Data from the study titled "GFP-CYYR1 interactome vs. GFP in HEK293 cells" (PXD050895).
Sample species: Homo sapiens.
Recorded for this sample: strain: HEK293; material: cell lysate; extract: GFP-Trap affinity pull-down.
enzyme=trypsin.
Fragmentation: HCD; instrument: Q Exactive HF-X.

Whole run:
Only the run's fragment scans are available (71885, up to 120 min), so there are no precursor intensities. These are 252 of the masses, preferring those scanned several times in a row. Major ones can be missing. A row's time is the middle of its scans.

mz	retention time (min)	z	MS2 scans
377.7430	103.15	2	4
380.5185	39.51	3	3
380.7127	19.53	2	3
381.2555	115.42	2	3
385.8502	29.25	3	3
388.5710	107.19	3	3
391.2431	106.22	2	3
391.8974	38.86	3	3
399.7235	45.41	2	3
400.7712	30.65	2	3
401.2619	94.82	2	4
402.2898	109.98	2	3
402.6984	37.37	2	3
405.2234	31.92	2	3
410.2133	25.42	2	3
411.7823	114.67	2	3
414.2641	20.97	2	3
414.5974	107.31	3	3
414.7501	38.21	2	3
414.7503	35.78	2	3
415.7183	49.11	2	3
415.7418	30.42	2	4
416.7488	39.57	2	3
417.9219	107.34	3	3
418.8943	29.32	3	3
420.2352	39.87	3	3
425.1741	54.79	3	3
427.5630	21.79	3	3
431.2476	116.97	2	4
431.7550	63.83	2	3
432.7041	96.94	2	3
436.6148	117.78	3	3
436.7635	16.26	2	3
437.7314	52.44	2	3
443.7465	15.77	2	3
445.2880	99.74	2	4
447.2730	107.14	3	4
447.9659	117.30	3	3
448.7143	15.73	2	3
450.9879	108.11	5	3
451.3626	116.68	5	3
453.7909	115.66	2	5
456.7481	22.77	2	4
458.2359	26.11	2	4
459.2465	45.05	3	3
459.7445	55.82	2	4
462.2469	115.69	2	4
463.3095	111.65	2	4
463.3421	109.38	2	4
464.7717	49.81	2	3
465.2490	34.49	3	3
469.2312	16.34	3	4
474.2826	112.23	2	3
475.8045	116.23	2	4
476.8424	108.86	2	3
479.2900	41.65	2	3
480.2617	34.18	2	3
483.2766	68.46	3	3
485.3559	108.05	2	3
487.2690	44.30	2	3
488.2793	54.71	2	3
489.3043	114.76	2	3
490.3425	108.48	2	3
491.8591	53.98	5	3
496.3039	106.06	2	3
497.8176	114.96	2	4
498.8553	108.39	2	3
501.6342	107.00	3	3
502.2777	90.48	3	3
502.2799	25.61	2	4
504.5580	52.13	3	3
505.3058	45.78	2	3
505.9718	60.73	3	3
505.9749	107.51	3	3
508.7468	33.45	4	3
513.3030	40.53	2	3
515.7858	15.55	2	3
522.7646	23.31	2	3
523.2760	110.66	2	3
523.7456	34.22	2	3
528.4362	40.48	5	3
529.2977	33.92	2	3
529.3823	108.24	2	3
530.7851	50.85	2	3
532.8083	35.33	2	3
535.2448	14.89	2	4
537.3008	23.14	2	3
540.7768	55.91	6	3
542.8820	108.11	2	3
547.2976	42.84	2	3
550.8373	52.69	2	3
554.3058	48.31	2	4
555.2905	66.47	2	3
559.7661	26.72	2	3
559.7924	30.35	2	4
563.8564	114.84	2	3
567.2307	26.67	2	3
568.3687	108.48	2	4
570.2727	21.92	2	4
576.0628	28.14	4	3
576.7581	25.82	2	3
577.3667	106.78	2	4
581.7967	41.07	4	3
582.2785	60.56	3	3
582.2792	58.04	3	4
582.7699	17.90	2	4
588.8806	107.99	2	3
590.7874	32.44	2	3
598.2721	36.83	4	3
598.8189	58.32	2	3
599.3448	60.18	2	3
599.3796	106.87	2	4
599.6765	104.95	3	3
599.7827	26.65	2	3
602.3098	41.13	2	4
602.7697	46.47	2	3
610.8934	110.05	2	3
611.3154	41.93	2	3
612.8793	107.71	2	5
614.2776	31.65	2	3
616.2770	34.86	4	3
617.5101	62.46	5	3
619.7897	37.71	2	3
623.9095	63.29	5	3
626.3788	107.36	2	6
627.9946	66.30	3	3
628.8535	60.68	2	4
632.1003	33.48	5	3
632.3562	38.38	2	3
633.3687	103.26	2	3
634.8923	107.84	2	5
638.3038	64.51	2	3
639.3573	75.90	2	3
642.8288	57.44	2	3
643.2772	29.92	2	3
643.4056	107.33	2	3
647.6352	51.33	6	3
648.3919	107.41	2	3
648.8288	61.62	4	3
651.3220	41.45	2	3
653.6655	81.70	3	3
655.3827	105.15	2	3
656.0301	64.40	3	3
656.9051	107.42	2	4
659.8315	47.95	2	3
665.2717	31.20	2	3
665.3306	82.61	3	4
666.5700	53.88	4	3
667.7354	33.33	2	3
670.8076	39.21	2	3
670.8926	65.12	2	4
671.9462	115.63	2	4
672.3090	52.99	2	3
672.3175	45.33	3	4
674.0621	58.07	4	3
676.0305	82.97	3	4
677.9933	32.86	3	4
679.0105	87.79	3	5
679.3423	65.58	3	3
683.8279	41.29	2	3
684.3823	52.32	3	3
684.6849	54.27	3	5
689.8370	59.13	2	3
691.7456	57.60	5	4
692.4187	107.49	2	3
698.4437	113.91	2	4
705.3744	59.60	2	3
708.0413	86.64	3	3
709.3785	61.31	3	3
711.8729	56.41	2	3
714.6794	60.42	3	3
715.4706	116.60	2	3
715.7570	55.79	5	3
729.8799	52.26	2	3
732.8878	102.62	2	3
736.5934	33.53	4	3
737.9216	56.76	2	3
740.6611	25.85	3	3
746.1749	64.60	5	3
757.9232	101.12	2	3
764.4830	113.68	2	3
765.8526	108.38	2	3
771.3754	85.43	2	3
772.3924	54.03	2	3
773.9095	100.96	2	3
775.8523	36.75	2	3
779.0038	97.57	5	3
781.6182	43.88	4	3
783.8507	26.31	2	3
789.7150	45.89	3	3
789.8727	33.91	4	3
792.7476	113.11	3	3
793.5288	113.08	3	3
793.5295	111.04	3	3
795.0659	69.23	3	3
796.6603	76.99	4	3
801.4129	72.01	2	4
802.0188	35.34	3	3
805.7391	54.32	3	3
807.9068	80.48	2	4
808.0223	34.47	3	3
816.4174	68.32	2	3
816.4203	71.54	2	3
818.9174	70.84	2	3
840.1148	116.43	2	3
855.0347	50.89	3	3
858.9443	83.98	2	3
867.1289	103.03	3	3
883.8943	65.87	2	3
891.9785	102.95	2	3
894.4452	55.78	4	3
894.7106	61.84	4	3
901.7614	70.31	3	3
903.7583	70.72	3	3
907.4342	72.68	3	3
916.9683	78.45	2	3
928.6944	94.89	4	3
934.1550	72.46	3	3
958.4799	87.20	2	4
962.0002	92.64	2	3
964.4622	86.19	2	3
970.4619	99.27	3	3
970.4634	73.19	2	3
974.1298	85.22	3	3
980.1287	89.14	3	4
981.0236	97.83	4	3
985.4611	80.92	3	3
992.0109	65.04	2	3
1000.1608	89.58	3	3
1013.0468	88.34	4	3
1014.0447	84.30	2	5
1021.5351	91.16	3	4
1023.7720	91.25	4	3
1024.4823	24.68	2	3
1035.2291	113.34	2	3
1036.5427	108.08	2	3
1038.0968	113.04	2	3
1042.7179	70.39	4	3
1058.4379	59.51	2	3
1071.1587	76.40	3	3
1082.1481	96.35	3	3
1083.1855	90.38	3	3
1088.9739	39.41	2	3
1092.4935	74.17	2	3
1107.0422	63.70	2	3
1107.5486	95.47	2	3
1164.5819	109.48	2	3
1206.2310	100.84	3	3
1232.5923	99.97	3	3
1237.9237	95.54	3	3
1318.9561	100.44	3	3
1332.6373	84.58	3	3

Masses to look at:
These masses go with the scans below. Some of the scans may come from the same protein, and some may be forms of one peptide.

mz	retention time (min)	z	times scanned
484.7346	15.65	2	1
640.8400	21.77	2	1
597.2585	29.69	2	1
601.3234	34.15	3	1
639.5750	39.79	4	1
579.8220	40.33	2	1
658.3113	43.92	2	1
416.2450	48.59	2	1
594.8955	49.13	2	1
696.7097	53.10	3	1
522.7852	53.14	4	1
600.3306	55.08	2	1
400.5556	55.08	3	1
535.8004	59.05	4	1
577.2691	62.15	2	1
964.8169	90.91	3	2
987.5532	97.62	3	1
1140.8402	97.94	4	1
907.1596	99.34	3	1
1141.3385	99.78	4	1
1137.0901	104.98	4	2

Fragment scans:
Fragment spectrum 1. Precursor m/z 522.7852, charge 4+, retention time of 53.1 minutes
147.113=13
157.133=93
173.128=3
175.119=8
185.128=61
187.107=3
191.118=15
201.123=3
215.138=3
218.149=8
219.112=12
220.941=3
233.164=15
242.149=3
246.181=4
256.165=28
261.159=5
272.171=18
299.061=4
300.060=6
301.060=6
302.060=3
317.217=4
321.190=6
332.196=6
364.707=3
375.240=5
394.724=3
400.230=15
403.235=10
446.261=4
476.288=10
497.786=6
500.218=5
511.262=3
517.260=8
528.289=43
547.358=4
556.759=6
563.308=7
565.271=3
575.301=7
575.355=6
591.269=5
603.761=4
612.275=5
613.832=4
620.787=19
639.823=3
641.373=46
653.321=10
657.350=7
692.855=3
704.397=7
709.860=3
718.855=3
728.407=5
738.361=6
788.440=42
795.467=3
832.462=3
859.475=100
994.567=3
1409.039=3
Matched peaks:
147.113  y1 +K
246.181  y2 +V
795.467  y7
994.567  y9 +AQ
497.786  y9²⁺
332.196  y9³⁺
563.308  y10²⁺ +M
613.832  y11²⁺ +T
657.350  y12²⁺ +S
476.288  b4
575.355  b5 +V
704.397  b6 +E
547.358  a5
Leading candidate: KIYAVEASTMAQHAEVLVK
How sure: 90%
Other possibilities: none close
Likely also present: AIAFLQQPR (2+, m/z 522.30): y1 175.119, b2 185.128, b3 256.165, y2 272.171, y3 400.230, b4 403.235, y4 528.289, y5 641.373, y6 788.440, y7 859.475

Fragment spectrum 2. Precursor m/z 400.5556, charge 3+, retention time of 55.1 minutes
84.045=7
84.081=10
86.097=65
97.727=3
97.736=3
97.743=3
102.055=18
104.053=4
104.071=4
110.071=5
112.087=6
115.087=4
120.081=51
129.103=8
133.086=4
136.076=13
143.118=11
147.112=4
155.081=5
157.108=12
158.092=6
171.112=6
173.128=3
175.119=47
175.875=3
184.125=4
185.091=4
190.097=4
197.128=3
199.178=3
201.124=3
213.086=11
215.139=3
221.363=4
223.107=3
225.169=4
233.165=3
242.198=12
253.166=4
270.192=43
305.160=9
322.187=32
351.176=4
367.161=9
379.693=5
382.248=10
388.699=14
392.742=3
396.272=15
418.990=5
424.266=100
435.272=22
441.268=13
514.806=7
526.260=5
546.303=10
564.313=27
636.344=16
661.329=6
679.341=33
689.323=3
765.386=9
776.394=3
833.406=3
Matched peaks:
175.119  y1 +R
322.187  y2 +F
435.272  y3 +L
564.313  y4 +E
679.341  y5 +D
776.394  y6 +P
388.699  y6²⁺
833.406  y7 +G
270.192  b2 +RL
184.125  b3²⁺ +P
424.266  b4 +G
636.344  b6 +PD
765.386  b7 +E
157.108  y1-H2O
158.092  y1-NH3
305.160  y2-NH3
546.303  y4-H2O
661.329  y5-H2O
379.693  y6-H2O²⁺
253.166  b2-NH3
242.198  a2
396.272  a4
155.081  int PG
185.091  int PD-CO
213.086  int PD
367.161  int PGPD
84.045  immonium E-H2O
86.097  immonium L/I
102.055  immonium E
112.087  immonium R-NH3
120.081  immonium F
Leading candidate: RLPGPDELFR
How sure: 99%
Other possibilities: none close

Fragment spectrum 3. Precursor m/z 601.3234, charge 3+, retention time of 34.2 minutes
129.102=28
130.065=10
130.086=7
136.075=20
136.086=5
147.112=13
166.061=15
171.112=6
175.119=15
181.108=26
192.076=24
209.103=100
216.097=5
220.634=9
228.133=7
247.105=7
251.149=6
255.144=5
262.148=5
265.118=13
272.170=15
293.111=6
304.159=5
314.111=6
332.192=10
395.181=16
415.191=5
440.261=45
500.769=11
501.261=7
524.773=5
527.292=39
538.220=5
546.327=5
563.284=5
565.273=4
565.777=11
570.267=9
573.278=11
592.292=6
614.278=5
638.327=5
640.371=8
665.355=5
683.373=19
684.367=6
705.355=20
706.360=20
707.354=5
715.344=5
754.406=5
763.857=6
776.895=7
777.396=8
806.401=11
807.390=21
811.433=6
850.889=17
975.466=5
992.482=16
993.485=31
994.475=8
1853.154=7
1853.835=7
Matched peaks:
175.119  y1 +R
272.170  y2 +P
440.261  y4 +PA
220.634  y4²⁺
527.292  y5 +S
640.371  y6 +L
754.406  y7 +N
811.433  y8 +G
171.112  b2 +LG
228.133  b3 +G
683.373  b7
524.773  b11²⁺
638.327  b13²⁺ +NL
255.144  y2-NH3
665.355  b7-H2O
573.278  b12-NH3²⁺
Leading candidate: LGGPKETPPNGNLSPAPR
How sure: 99%
Other possibilities: none close
Likely also present: AHWTPFEGQK (2+, m/z 600.79): y1 147.112, b2 209.103, y3 332.192, b3 395.181, y6 705.355, y7 806.401, y8 992.482

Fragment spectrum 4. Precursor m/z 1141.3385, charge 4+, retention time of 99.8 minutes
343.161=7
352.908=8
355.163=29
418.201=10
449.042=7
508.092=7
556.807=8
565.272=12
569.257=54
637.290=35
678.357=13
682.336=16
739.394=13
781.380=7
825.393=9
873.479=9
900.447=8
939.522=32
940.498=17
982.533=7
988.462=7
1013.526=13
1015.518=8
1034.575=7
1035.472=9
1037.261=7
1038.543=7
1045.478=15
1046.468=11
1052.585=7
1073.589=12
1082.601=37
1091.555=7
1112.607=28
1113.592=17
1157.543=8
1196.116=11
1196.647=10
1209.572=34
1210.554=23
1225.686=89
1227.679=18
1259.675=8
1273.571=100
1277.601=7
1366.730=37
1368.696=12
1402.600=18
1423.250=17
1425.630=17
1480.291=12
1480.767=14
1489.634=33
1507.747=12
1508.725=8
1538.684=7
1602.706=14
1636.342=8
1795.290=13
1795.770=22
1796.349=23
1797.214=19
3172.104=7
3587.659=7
Matched peaks:
418.201  y3 +NER
565.272  y4 +F
678.357  y5 +L
825.393  y6 +M[+15.9949]
988.462  y7 +Y
1045.478  y8 +G
1273.571  y10 +PM
637.290  y10²⁺
1402.600  y11 +E
1489.634  y12 +S
1602.706  y13 +I
1013.526  b9
1112.607  b10 +V
556.807  b10²⁺
1225.686  b11 +I
982.533  b18²⁺
1082.601  b20²⁺ +SL
1259.675  b23²⁺ +PEQ
1366.730  b25²⁺ +VD
1423.250  b26²⁺ +I
1209.572  y10-CH4SO
1073.589  b20-H2O²⁺
343.161  int QVD
355.163  int PEQ
569.257  int PEQVD
682.336  int PEQVDI
Leading candidate: SNNLTDRIVVIPGKVEEVSLPEQVDIIISEPMGYM[+15.9949]LFNER via the M+2 peak
How sure: 90%
Other possibilities: none close

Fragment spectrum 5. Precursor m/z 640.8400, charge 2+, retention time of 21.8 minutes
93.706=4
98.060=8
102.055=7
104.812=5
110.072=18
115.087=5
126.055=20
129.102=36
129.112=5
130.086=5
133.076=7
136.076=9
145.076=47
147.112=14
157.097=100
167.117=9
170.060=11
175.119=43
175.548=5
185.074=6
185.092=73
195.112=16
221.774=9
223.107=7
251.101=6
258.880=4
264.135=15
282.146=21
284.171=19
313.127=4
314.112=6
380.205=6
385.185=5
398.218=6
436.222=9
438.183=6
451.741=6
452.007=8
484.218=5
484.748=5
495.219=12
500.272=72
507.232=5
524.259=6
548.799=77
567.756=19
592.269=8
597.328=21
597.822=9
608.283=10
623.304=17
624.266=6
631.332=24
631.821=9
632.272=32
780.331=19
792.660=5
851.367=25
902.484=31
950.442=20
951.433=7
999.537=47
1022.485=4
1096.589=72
Matched peaks:
147.112  y1 +K
902.484  y8
451.741  y8²⁺
999.537  y9 +P
500.272  y9²⁺
1096.589  y10 +P
548.799  y10²⁺
597.328  y11²⁺ +P
185.092  b2 +SP
282.146  b3 +P
129.102  y1-H2O
130.086  y1-NH3
264.135  b3-H2O
157.097  a2
167.117  int PP-CO
195.112  int PP
129.112  immonium R
136.076  immonium Y
Leading candidate: SPPPPYPGNARK
How sure: 90%
Other possibilities: none close

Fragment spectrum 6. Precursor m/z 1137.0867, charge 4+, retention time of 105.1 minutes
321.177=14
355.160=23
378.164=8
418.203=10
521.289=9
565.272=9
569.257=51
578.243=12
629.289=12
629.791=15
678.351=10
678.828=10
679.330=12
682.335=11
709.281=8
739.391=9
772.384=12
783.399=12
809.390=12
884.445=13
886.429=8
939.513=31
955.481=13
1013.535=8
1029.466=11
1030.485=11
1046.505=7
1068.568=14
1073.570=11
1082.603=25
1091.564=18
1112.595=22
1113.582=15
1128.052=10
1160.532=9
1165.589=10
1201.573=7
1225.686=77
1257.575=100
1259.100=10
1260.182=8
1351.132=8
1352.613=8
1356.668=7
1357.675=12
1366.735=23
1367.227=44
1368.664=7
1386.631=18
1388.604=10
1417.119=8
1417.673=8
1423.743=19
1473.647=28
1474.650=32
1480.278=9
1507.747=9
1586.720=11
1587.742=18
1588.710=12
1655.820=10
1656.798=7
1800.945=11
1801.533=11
Matched peaks:
418.203  y3 +NER
565.272  y4 +F
678.351  y5 +L
809.390  y6 +M
1029.466  y8 +GY
1160.532  y9 +M
1257.575  y10 +P
629.289  y10²⁺
1386.631  y11 +E
1473.647  y12 +S
1586.720  y13 +I
1013.535  b9
1112.595  b10 +V
1225.686  b11 +I
1082.603  b20²⁺
1260.182  b23²⁺ +PEQ[+0.9840]
1367.227  b25²⁺ +VD
1423.743  b26²⁺ +I
1480.278  b27²⁺ +I
955.481  y16-H2O²⁺
629.791  y10²⁺ M+1
1474.650  y12 M+1
Leading candidate: SNNLTDRIVVIPGKVEEVSLPEQ[+0.9840]VDIIISEPMGYMLFNER
How sure: 75%
Other possibilities: SNNLTDRIVVIPGKVEEVSLPEQVDIIISEPMGYMLFNER via the M+1 peak, 10%

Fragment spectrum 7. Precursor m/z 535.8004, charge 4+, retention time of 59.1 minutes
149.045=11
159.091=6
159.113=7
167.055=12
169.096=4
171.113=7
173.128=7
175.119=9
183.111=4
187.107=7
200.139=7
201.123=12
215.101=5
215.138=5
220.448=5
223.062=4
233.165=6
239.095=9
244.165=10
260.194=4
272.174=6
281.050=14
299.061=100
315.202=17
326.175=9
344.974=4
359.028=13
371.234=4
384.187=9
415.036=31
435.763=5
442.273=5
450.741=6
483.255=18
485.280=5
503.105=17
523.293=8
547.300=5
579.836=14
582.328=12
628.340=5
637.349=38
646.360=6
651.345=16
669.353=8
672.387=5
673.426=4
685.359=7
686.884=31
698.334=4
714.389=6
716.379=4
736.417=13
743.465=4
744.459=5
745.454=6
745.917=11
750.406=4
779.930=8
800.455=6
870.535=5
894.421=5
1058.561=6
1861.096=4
Matched peaks:
315.202  y3 +PAK
523.293  y9²⁺
579.836  y10²⁺ +L
637.349  y11²⁺ +D
686.884  y12²⁺ +V
736.417  y13²⁺ +V
779.930  y14²⁺ +S
483.255  b5
582.328  b6 +V
669.353  b7 +S
200.139  y2-H2O
201.123  y2-NH3
628.340  y11-H2O²⁺
651.345  b7-H2O
750.406  b8-H2O
384.187  int PTAN
Leading candidate: VPTANVSVVDLTCRLEKPAK
How sure: 90%
Other possibilities: none close

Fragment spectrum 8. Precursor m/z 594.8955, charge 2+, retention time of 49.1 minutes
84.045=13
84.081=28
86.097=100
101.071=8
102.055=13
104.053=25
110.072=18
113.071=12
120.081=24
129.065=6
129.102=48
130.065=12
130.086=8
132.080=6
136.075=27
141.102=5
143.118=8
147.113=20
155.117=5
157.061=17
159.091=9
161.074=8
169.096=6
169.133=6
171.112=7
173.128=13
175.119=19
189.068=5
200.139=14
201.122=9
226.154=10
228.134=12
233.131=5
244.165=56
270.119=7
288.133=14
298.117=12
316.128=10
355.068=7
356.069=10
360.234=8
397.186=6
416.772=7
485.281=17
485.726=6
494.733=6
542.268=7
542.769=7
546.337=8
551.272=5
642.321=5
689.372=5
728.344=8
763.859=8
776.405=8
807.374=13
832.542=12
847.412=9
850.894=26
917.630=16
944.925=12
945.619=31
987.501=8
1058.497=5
Matched peaks:
147.113  y1 +K
244.165  y2 +P
360.234  b7²⁺
832.542  b8 +L
416.772  b8²⁺
945.619  b9 +L
129.102  y1-H2O
130.086  y1-NH3
226.154  y2-H2O
546.337  b5-NH3
917.630  a9
84.081  immonium K-NH3
86.097  immonium L/I
Leading candidate: LPVRPGVLLPK
How sure: 90%
Other possibilities: none close

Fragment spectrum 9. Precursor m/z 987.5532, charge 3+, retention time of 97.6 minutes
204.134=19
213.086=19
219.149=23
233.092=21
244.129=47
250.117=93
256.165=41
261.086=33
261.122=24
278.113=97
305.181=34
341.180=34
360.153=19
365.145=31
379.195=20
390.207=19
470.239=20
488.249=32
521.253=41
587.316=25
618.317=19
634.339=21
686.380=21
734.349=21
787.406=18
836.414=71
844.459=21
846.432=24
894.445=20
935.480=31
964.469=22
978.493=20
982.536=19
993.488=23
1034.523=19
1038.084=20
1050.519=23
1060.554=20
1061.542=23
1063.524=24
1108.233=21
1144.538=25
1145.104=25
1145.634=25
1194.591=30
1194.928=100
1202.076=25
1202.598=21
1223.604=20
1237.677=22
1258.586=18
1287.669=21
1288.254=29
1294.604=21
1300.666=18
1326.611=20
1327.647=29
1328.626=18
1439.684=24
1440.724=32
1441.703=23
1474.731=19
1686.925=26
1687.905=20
Matched peaks:
390.207  y6²⁺
1686.925  y14
1038.084  y17²⁺ +IFK
256.165  b3 +ALA
488.249  b5 +MT
787.406  b8 +ALD
686.380  b13²⁺
470.239  b5-H2O
Leading candidate: ALAMTALDVIFKPELLEGIREDFKLK
How sure: 60%
Other possibilities: none close

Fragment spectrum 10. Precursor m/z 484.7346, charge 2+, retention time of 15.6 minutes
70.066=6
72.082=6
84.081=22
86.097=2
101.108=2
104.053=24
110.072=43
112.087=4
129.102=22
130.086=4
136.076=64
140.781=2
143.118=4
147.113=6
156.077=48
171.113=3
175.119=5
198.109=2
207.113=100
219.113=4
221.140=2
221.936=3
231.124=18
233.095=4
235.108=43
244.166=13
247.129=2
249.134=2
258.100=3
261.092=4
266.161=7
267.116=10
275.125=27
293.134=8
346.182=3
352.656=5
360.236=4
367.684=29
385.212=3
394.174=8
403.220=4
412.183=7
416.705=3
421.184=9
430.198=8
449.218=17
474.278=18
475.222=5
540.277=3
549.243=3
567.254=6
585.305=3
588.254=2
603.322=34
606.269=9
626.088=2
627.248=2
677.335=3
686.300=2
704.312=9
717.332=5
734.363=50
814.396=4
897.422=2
Matched peaks:
147.113  y1 +K
360.236  y3 +GR
474.278  y4 +N
603.322  y5 +E
734.363  y6 +M
367.684  y6²⁺
897.422  y7 +Y
449.218  y7²⁺
235.108  b2 +AY
129.102  y1-H2O
130.086  y1-NH3
717.332  y6-NH3
207.113  a2
233.095  int ME-CO
261.092  int ME
84.081  immonium K-NH3
101.108  immonium K
104.053  immonium M
112.087  immonium R-NH3
136.076  immonium Y
Leading candidate: AYMENGRK
How sure: 99%
Other possibilities: none close

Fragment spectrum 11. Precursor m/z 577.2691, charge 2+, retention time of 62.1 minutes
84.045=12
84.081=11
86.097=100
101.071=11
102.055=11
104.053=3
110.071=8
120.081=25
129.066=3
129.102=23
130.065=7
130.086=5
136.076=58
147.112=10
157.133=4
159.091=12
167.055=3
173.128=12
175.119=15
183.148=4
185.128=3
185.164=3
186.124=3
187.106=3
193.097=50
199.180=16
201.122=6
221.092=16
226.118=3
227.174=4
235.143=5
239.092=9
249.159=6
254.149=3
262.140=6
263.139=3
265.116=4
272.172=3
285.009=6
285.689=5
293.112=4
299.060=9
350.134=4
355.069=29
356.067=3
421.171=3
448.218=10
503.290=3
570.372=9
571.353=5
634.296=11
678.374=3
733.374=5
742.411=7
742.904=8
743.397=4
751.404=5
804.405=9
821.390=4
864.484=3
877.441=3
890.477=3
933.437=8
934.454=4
Matched peaks:
147.112  y1 +K
262.140  y2 +D
448.218  y3 +W
634.296  y4 +W
733.374  y5 +V
804.405  y6 +A
933.437  y7 +E
221.092  b2 +GY
350.134  b3 +E
421.171  b4 +A
129.102  y1-H2O
130.086  y1-NH3
193.097  a2
84.045  immonium E-H2O
84.081  immonium K-NH3
102.055  immonium E
136.076  immonium Y
159.091  immonium W
Leading candidate: GYEAVWWDK
How sure: 99%
Other possibilities: none close

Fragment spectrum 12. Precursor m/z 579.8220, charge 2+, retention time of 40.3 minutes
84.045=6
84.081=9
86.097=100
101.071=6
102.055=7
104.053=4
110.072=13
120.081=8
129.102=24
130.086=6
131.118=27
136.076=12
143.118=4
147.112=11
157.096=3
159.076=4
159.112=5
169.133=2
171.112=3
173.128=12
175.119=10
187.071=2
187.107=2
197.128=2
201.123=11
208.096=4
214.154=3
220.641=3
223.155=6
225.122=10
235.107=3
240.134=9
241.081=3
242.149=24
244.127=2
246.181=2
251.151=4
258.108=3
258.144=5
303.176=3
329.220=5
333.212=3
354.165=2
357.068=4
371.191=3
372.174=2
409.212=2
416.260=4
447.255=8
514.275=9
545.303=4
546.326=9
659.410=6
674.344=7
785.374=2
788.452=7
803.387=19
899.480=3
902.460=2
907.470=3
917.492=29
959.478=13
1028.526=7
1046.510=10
Matched peaks:
147.112  y1 +K
246.181  y2 +V
333.212  y3 +S
447.255  y4 +N
546.326  y5 +V
659.410  y6 +I
788.452  y7 +E
917.492  y8 +E
242.149  b2 +LQ
371.191  b3 +E
129.102  y1-H2O
130.086  y1-NH3
899.480  y8-H2O
1028.526  y9-NH3
514.275  y9-H2O²⁺
225.122  b2-NH3
354.165  b3-NH3
214.154  a2
159.112  int SV-CO
187.107  int SV
258.108  int QE
372.174  int EEI
84.045  immonium E-H2O
84.081  immonium K-NH3
86.097  immonium L/I
101.071  immonium Q
102.055  immonium E
Leading candidate: LQEEIVNSVK
How sure: 99%
Other possibilities: none close

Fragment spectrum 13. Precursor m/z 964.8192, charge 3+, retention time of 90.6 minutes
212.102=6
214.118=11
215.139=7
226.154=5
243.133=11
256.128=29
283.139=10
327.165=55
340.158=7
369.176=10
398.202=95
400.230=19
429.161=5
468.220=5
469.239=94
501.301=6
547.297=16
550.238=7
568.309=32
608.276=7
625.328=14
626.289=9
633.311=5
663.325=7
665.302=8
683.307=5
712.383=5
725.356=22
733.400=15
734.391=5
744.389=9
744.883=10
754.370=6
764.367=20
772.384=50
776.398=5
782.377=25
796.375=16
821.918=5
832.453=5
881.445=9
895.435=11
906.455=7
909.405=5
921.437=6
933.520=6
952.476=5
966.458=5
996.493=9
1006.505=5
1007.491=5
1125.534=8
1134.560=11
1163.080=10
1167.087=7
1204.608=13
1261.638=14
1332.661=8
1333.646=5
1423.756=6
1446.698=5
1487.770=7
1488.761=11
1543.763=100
Matched peaks:
400.230  y4
547.297  y5 +F
733.400  y7 +SV
832.453  y8 +V
933.520  y9 +T
1204.608  y12 +PCA
1261.638  y13 +G
1332.661  y14 +A
1446.698  y16 +GG
1543.763  y17 +P
772.384  y17²⁺
821.918  y18²⁺ +V
1134.560  y27²⁺
1163.080  y28²⁺ +G
256.128  b3 +[+42.0106]-AAA
327.165  b4 +A
398.202  b5 +A
469.239  b6 +A
568.309  b7 +V
625.328  b8 +G
212.102  int GPG
214.118  int AAA
283.139  int GPGA
340.158  int PGAGG
Leading candidate: [+42.0106]-AAAAAAVGPGAGGAGSAVPGGAGPCATVSVFPGAR
How sure: 99%
Other possibilities: none close
Likely also present: QLIIEDPYYGNDSDFETVYQQCVR (3+, m/z 965.77): y5 633.311, b6 712.383, y6 796.375, y8 996.493, y9 1125.534

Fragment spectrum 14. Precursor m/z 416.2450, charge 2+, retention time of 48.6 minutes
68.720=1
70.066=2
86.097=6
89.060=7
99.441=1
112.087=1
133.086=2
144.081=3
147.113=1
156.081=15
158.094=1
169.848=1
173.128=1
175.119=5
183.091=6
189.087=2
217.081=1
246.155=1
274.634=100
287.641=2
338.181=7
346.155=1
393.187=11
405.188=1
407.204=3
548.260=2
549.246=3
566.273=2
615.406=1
Matched peaks:
147.113  y1 +K
615.406  y5
217.081  b2 +SE
189.087  a2
86.097  immonium L/I
Leading candidate: SELELLK
How sure: 80%
Other possibilities: none close

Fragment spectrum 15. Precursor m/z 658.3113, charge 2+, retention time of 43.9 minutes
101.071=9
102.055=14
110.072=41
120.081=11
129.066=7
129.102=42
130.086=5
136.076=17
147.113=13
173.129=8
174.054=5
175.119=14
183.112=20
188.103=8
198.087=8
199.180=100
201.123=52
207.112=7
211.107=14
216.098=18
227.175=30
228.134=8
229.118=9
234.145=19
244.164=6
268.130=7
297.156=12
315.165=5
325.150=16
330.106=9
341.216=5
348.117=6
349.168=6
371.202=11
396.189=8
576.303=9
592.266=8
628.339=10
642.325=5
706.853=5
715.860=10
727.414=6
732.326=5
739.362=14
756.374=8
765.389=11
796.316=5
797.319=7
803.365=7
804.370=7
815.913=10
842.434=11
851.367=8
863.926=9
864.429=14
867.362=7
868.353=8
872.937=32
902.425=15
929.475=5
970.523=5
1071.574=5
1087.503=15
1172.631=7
Matched peaks:
147.113  y1 +K
234.145  y2 +S
349.168  y3 +D
576.303  y5 +NL
739.362  y6 +Y
902.425  y7 +Y
1087.503  y10 +GGA
229.118  b2 +EV
129.102  y1-H2O
130.086  y1-NH3
211.107  b2-H2O
268.130  b3-H2O
325.150  b4-H2O
396.189  b5-H2O
102.055  a1
201.123  a2
136.076  immonium Y
Leading candidate: EVGGAYYNLDSK
How sure: 99%
Other possibilities: none close
Likely also present: LLNTVEETTKDVSGLHSK (3+, m/z 657.68): b2 227.175, b3 341.216, y3 371.202, y6 628.339, y7 727.414, y8 842.434, y10 1071.574, y11 1172.631

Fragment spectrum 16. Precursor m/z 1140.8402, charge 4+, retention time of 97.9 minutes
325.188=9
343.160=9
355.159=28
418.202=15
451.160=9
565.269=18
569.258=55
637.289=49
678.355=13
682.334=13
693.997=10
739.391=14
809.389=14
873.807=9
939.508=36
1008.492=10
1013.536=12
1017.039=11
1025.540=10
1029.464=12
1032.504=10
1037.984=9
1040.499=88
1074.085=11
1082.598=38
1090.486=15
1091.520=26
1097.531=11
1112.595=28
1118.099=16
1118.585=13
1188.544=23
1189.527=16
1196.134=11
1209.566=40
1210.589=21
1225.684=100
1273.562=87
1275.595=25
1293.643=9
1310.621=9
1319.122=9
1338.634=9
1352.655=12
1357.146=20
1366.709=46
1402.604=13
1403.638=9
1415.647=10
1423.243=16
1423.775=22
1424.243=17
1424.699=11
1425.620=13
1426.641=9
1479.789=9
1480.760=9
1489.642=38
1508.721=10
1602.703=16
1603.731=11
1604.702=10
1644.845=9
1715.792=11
Matched peaks:
418.202  y3 +NER
565.269  y4 +F
678.355  y5 +L
809.389  y6 +M
1029.464  y8 +GY
1273.562  y10 +PM[+15.9949]
637.289  y10²⁺
1402.604  y11 +E
1489.642  y12 +S
1602.703  y13 +I
1715.792  y14 +I
1013.536  b9
1112.595  b10 +V
1225.684  b11 +I
1082.598  b20²⁺
1366.709  b25²⁺
1423.243  b26²⁺ +I
1479.789  b27²⁺ +I
1209.566  y10-CH4SO
1017.039  b19-H2O²⁺
1074.085  b20-NH3²⁺
343.160  int QVD
355.159  int PEQ
682.334  int PEQVDI
Leading candidate: SNNLTDRIVVIPGKVEEVSLPEQVDIIISEPM[+15.9949]GYMLFNER
How sure: 90%
Other possibilities: none close

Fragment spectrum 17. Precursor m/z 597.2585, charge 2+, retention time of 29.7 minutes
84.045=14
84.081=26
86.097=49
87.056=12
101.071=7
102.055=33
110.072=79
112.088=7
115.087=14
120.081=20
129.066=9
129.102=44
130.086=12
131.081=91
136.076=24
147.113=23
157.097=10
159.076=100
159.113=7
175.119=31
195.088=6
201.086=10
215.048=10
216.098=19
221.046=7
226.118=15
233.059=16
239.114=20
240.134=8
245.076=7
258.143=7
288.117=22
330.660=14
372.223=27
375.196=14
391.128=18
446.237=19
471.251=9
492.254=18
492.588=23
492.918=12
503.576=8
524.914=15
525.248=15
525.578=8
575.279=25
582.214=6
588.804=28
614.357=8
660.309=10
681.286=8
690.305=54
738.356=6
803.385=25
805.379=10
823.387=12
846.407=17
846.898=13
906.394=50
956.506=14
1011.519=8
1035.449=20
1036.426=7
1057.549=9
Matched peaks:
175.119  y1 +R
375.196  y3 +AE
446.237  y4 +A
575.279  y5 +E
690.305  y6 +D
803.385  y7 +I
906.394  y8 +C
1035.449  y9 +E
159.076  b2 +SA
288.117  b3 +E
391.128  b4 +C
131.081  a2
201.086  int AE
215.048  int EC-H2O
233.059  int EC
245.076  int DE
84.045  immonium E-H2O
86.097  immonium L/I
102.055  immonium E
112.088  immonium R-NH3
Leading candidate: SAECIDEAAER
How sure: 99%
Other possibilities: none close

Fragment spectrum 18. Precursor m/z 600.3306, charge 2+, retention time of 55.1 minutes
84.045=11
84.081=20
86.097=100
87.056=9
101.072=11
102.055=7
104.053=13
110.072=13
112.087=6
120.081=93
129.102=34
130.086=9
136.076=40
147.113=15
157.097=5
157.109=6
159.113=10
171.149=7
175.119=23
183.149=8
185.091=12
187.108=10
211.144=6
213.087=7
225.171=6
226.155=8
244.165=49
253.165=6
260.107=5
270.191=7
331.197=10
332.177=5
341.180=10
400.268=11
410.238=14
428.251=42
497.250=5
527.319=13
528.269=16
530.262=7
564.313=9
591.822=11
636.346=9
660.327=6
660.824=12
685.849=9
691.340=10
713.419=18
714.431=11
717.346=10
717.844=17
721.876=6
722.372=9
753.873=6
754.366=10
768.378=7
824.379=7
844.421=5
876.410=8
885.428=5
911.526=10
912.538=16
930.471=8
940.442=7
Same neutral mass as scan 2, in a different charge state and at about the same time. The peaks in common include that scan's b2, b6, y1 and y4.
Matched peaks:
175.119  y1 +R
564.313  y4 +ELF
930.471  y8
270.191  b2 +RL
636.346  b6
157.109  y1-H2O
253.165  b2-NH3
591.822  precursor-NH3²⁺
84.045  immonium E-H2O
86.097  immonium L/I
102.055  immonium E
112.087  immonium R-NH3
120.081  immonium F
Leading candidate: RLPGPDELFR
How sure: 90%
Other possibilities: none close

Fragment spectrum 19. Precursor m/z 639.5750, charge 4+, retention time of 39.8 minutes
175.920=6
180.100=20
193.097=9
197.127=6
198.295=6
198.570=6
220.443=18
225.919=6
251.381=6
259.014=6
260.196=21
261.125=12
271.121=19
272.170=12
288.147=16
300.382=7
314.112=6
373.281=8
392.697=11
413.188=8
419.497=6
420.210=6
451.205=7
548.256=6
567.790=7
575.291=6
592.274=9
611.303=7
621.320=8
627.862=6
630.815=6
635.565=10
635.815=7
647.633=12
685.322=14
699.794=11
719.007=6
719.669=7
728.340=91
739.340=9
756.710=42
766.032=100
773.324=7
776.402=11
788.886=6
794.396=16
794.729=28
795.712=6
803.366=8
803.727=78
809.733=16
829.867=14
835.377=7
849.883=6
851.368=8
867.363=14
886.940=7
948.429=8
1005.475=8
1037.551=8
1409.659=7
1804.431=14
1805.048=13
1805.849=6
Matched peaks:
260.196  y2 +LK
373.281  y3 +L
756.710  y22³⁺
567.790  y22⁴⁺
288.147  b2 +MR
392.697  b7²⁺
647.633  b19³⁺
685.322  b20³⁺ +L
728.340  b21³⁺ +E
766.032  b22³⁺ +L
803.727  b23³⁺ +L
271.121  b2-NH3
197.127  int PV
Leading candidate: MRPGGERPVEGGACNGRSELELLK
How sure: 90%
Other possibilities: none close

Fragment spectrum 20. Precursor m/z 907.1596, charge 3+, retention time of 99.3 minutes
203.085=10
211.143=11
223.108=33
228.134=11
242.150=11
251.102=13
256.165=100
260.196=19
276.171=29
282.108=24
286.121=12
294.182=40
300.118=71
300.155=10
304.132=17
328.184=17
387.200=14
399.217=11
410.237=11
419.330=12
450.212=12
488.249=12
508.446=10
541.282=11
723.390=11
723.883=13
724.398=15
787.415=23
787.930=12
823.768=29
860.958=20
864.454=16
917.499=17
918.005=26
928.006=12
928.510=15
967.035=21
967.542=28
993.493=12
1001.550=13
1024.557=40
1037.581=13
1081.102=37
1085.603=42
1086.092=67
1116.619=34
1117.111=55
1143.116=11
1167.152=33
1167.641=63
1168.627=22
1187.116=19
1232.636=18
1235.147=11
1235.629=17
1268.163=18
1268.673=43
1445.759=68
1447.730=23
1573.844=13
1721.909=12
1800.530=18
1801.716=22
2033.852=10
Matched peaks:
294.182  y2 +FK
864.454  y7
993.493  y8 +E
1445.759  y12
723.390  y12²⁺
1573.844  y13 +K
860.958  y14²⁺ +F
917.499  y15²⁺ +I
967.035  y16²⁺ +V
1024.557  y17²⁺ +D
1081.102  y18²⁺ +L
1116.619  y19²⁺ +A
1167.152  y20²⁺ +T
1268.163  y22²⁺ +AM
256.165  b3 +ALA
387.200  b4 +M
488.249  b5 +T
787.415  b8 +ALD
928.510  b17²⁺
276.171  y2-H2O
541.282  b6-H2O
286.121  int AMT-H2O
300.155  int ALD
304.132  int AMT
328.184  int LDV
918.005  y15²⁺ M+1
967.542  y16²⁺ M+1
1117.111  y19²⁺ M+1
1268.673  y22²⁺ M+1
Leading candidate: ALAMTALDVIFKPELLEGIREDFK
How sure: 99%
Other possibilities: none close

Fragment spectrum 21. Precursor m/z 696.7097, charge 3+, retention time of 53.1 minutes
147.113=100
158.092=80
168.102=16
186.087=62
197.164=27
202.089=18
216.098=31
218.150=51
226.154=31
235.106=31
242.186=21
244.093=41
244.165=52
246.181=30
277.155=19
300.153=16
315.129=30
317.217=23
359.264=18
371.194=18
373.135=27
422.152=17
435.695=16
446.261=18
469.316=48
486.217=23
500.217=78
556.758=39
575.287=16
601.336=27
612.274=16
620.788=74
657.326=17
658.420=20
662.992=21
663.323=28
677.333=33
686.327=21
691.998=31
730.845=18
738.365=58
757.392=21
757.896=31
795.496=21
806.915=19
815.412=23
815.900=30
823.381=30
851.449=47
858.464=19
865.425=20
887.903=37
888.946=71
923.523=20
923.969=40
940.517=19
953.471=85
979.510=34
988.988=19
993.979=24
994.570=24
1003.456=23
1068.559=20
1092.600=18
Same neutral mass as scan 1, at another charge and at about the same time. Shared peaks include scan 1's y1, y2 and y9.
Matched peaks:
147.113  y1 +K
246.181  y2 +V
359.264  y3 +L
658.420  y6 +AEV
923.523  y8 +QH
994.570  y9 +A
757.392  y14²⁺
806.915  y15²⁺ +V
923.969  y17²⁺ +YA
242.186  b2 +KI
815.900  b15²⁺
865.425  b16²⁺ +V
757.896  y14²⁺ M+1
Leading candidate: KIYAVEASTMAQHAEVLVK
How sure: 99%
Other possibilities: none close
Likely also present: NAEFDRHEIQIYEEVAK (3+, m/z 697.68): b2 186.087, y2 218.150, b3 315.129, y3 317.217, y4 446.261, y6 738.365, y7 851.449, y8 979.510

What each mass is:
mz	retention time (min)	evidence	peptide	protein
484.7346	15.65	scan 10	AYMENGRK	PM20D2
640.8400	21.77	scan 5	SPPPPYPGNARK	CYYR1
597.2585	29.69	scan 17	SAECIDEAAER	PM20D2
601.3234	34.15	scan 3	LGGPKETPPNGNLSPAPR	PRRC2A
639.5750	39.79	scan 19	MRPGGERPVEGGACNGRSELELLK	PM20D2
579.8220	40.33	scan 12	LQEEIVNSVK	ABCB7
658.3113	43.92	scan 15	EVGGAYYNLDSK	JOSD1
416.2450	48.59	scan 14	SELELLK (uncertain)	PM20D2 (or a close relative), if the peptide is right
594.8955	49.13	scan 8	LPVRPGVLLPK	CYYR1
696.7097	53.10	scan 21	KIYAVEASTMAQHAEVLVK	CARM1
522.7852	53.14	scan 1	KIYAVEASTMAQHAEVLVK	CARM1
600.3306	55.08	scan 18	RLPGPDELFR	C1orf52
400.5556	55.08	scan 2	RLPGPDELFR	C1orf52
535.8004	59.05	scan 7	VPTANVSVVDLTCRLEKPAK	GAPDH
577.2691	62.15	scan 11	GYEAVWWDK	JOSD1
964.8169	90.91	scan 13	[+42.0106]-AAAAAAVGPGAGGAGSAVPGGAGPCATVSVFPGAR	CARM1
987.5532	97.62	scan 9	ALAMTALDVIFKPELLEGIREDFKLK (uncertain)	PM20D2, if the peptide is right
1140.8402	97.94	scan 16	SNNLTDRIVVIPGKVEEVSLPEQVDIIISEPM[+15.9949]GYMLFNER	CARM1
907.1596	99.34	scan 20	ALAMTALDVIFKPELLEGIREDFK	PM20D2
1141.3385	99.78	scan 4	SNNLTDRIVVIPGKVEEVSLPEQVDIIISEPMGYM[+15.9949]LFNER via the M+2 peak	CARM1
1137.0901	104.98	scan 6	SNNLTDRIVVIPGKVEEVSLPEQ[+0.9840]VDIIISEPMGYMLFNER (uncertain)	CARM1

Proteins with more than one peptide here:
- Scans 1, 4, 6, 13, 16 and 21: 3 peptides of Histone-arginine methyltransferase CARM1 (CARM1, Q86X55). These scans cover residues 2-36 and 209-267 of its 608 residues.
- Scans 5 and 8: 2 peptides of Cysteine and tyrosine-rich protein 1 (CYYR1, Q96J86). These scans cover residues 6-16 and 143-154 of its 154 residues.
- Scans 10, 17, 19 and 20: 4 peptides of Xaa-Arg dipeptidase (PM20D2, Q8IYS1). These scans cover residues 1-24, 27-37, 326-333 and 400-423 of its 436 residues. Scans 9 and 14 may belong here too.
- Scans 11 and 15: 2 peptides of Josephin-1 (JOSD1, Q15040). These scans cover residues 95-103 and 145-156 of its 202 residues.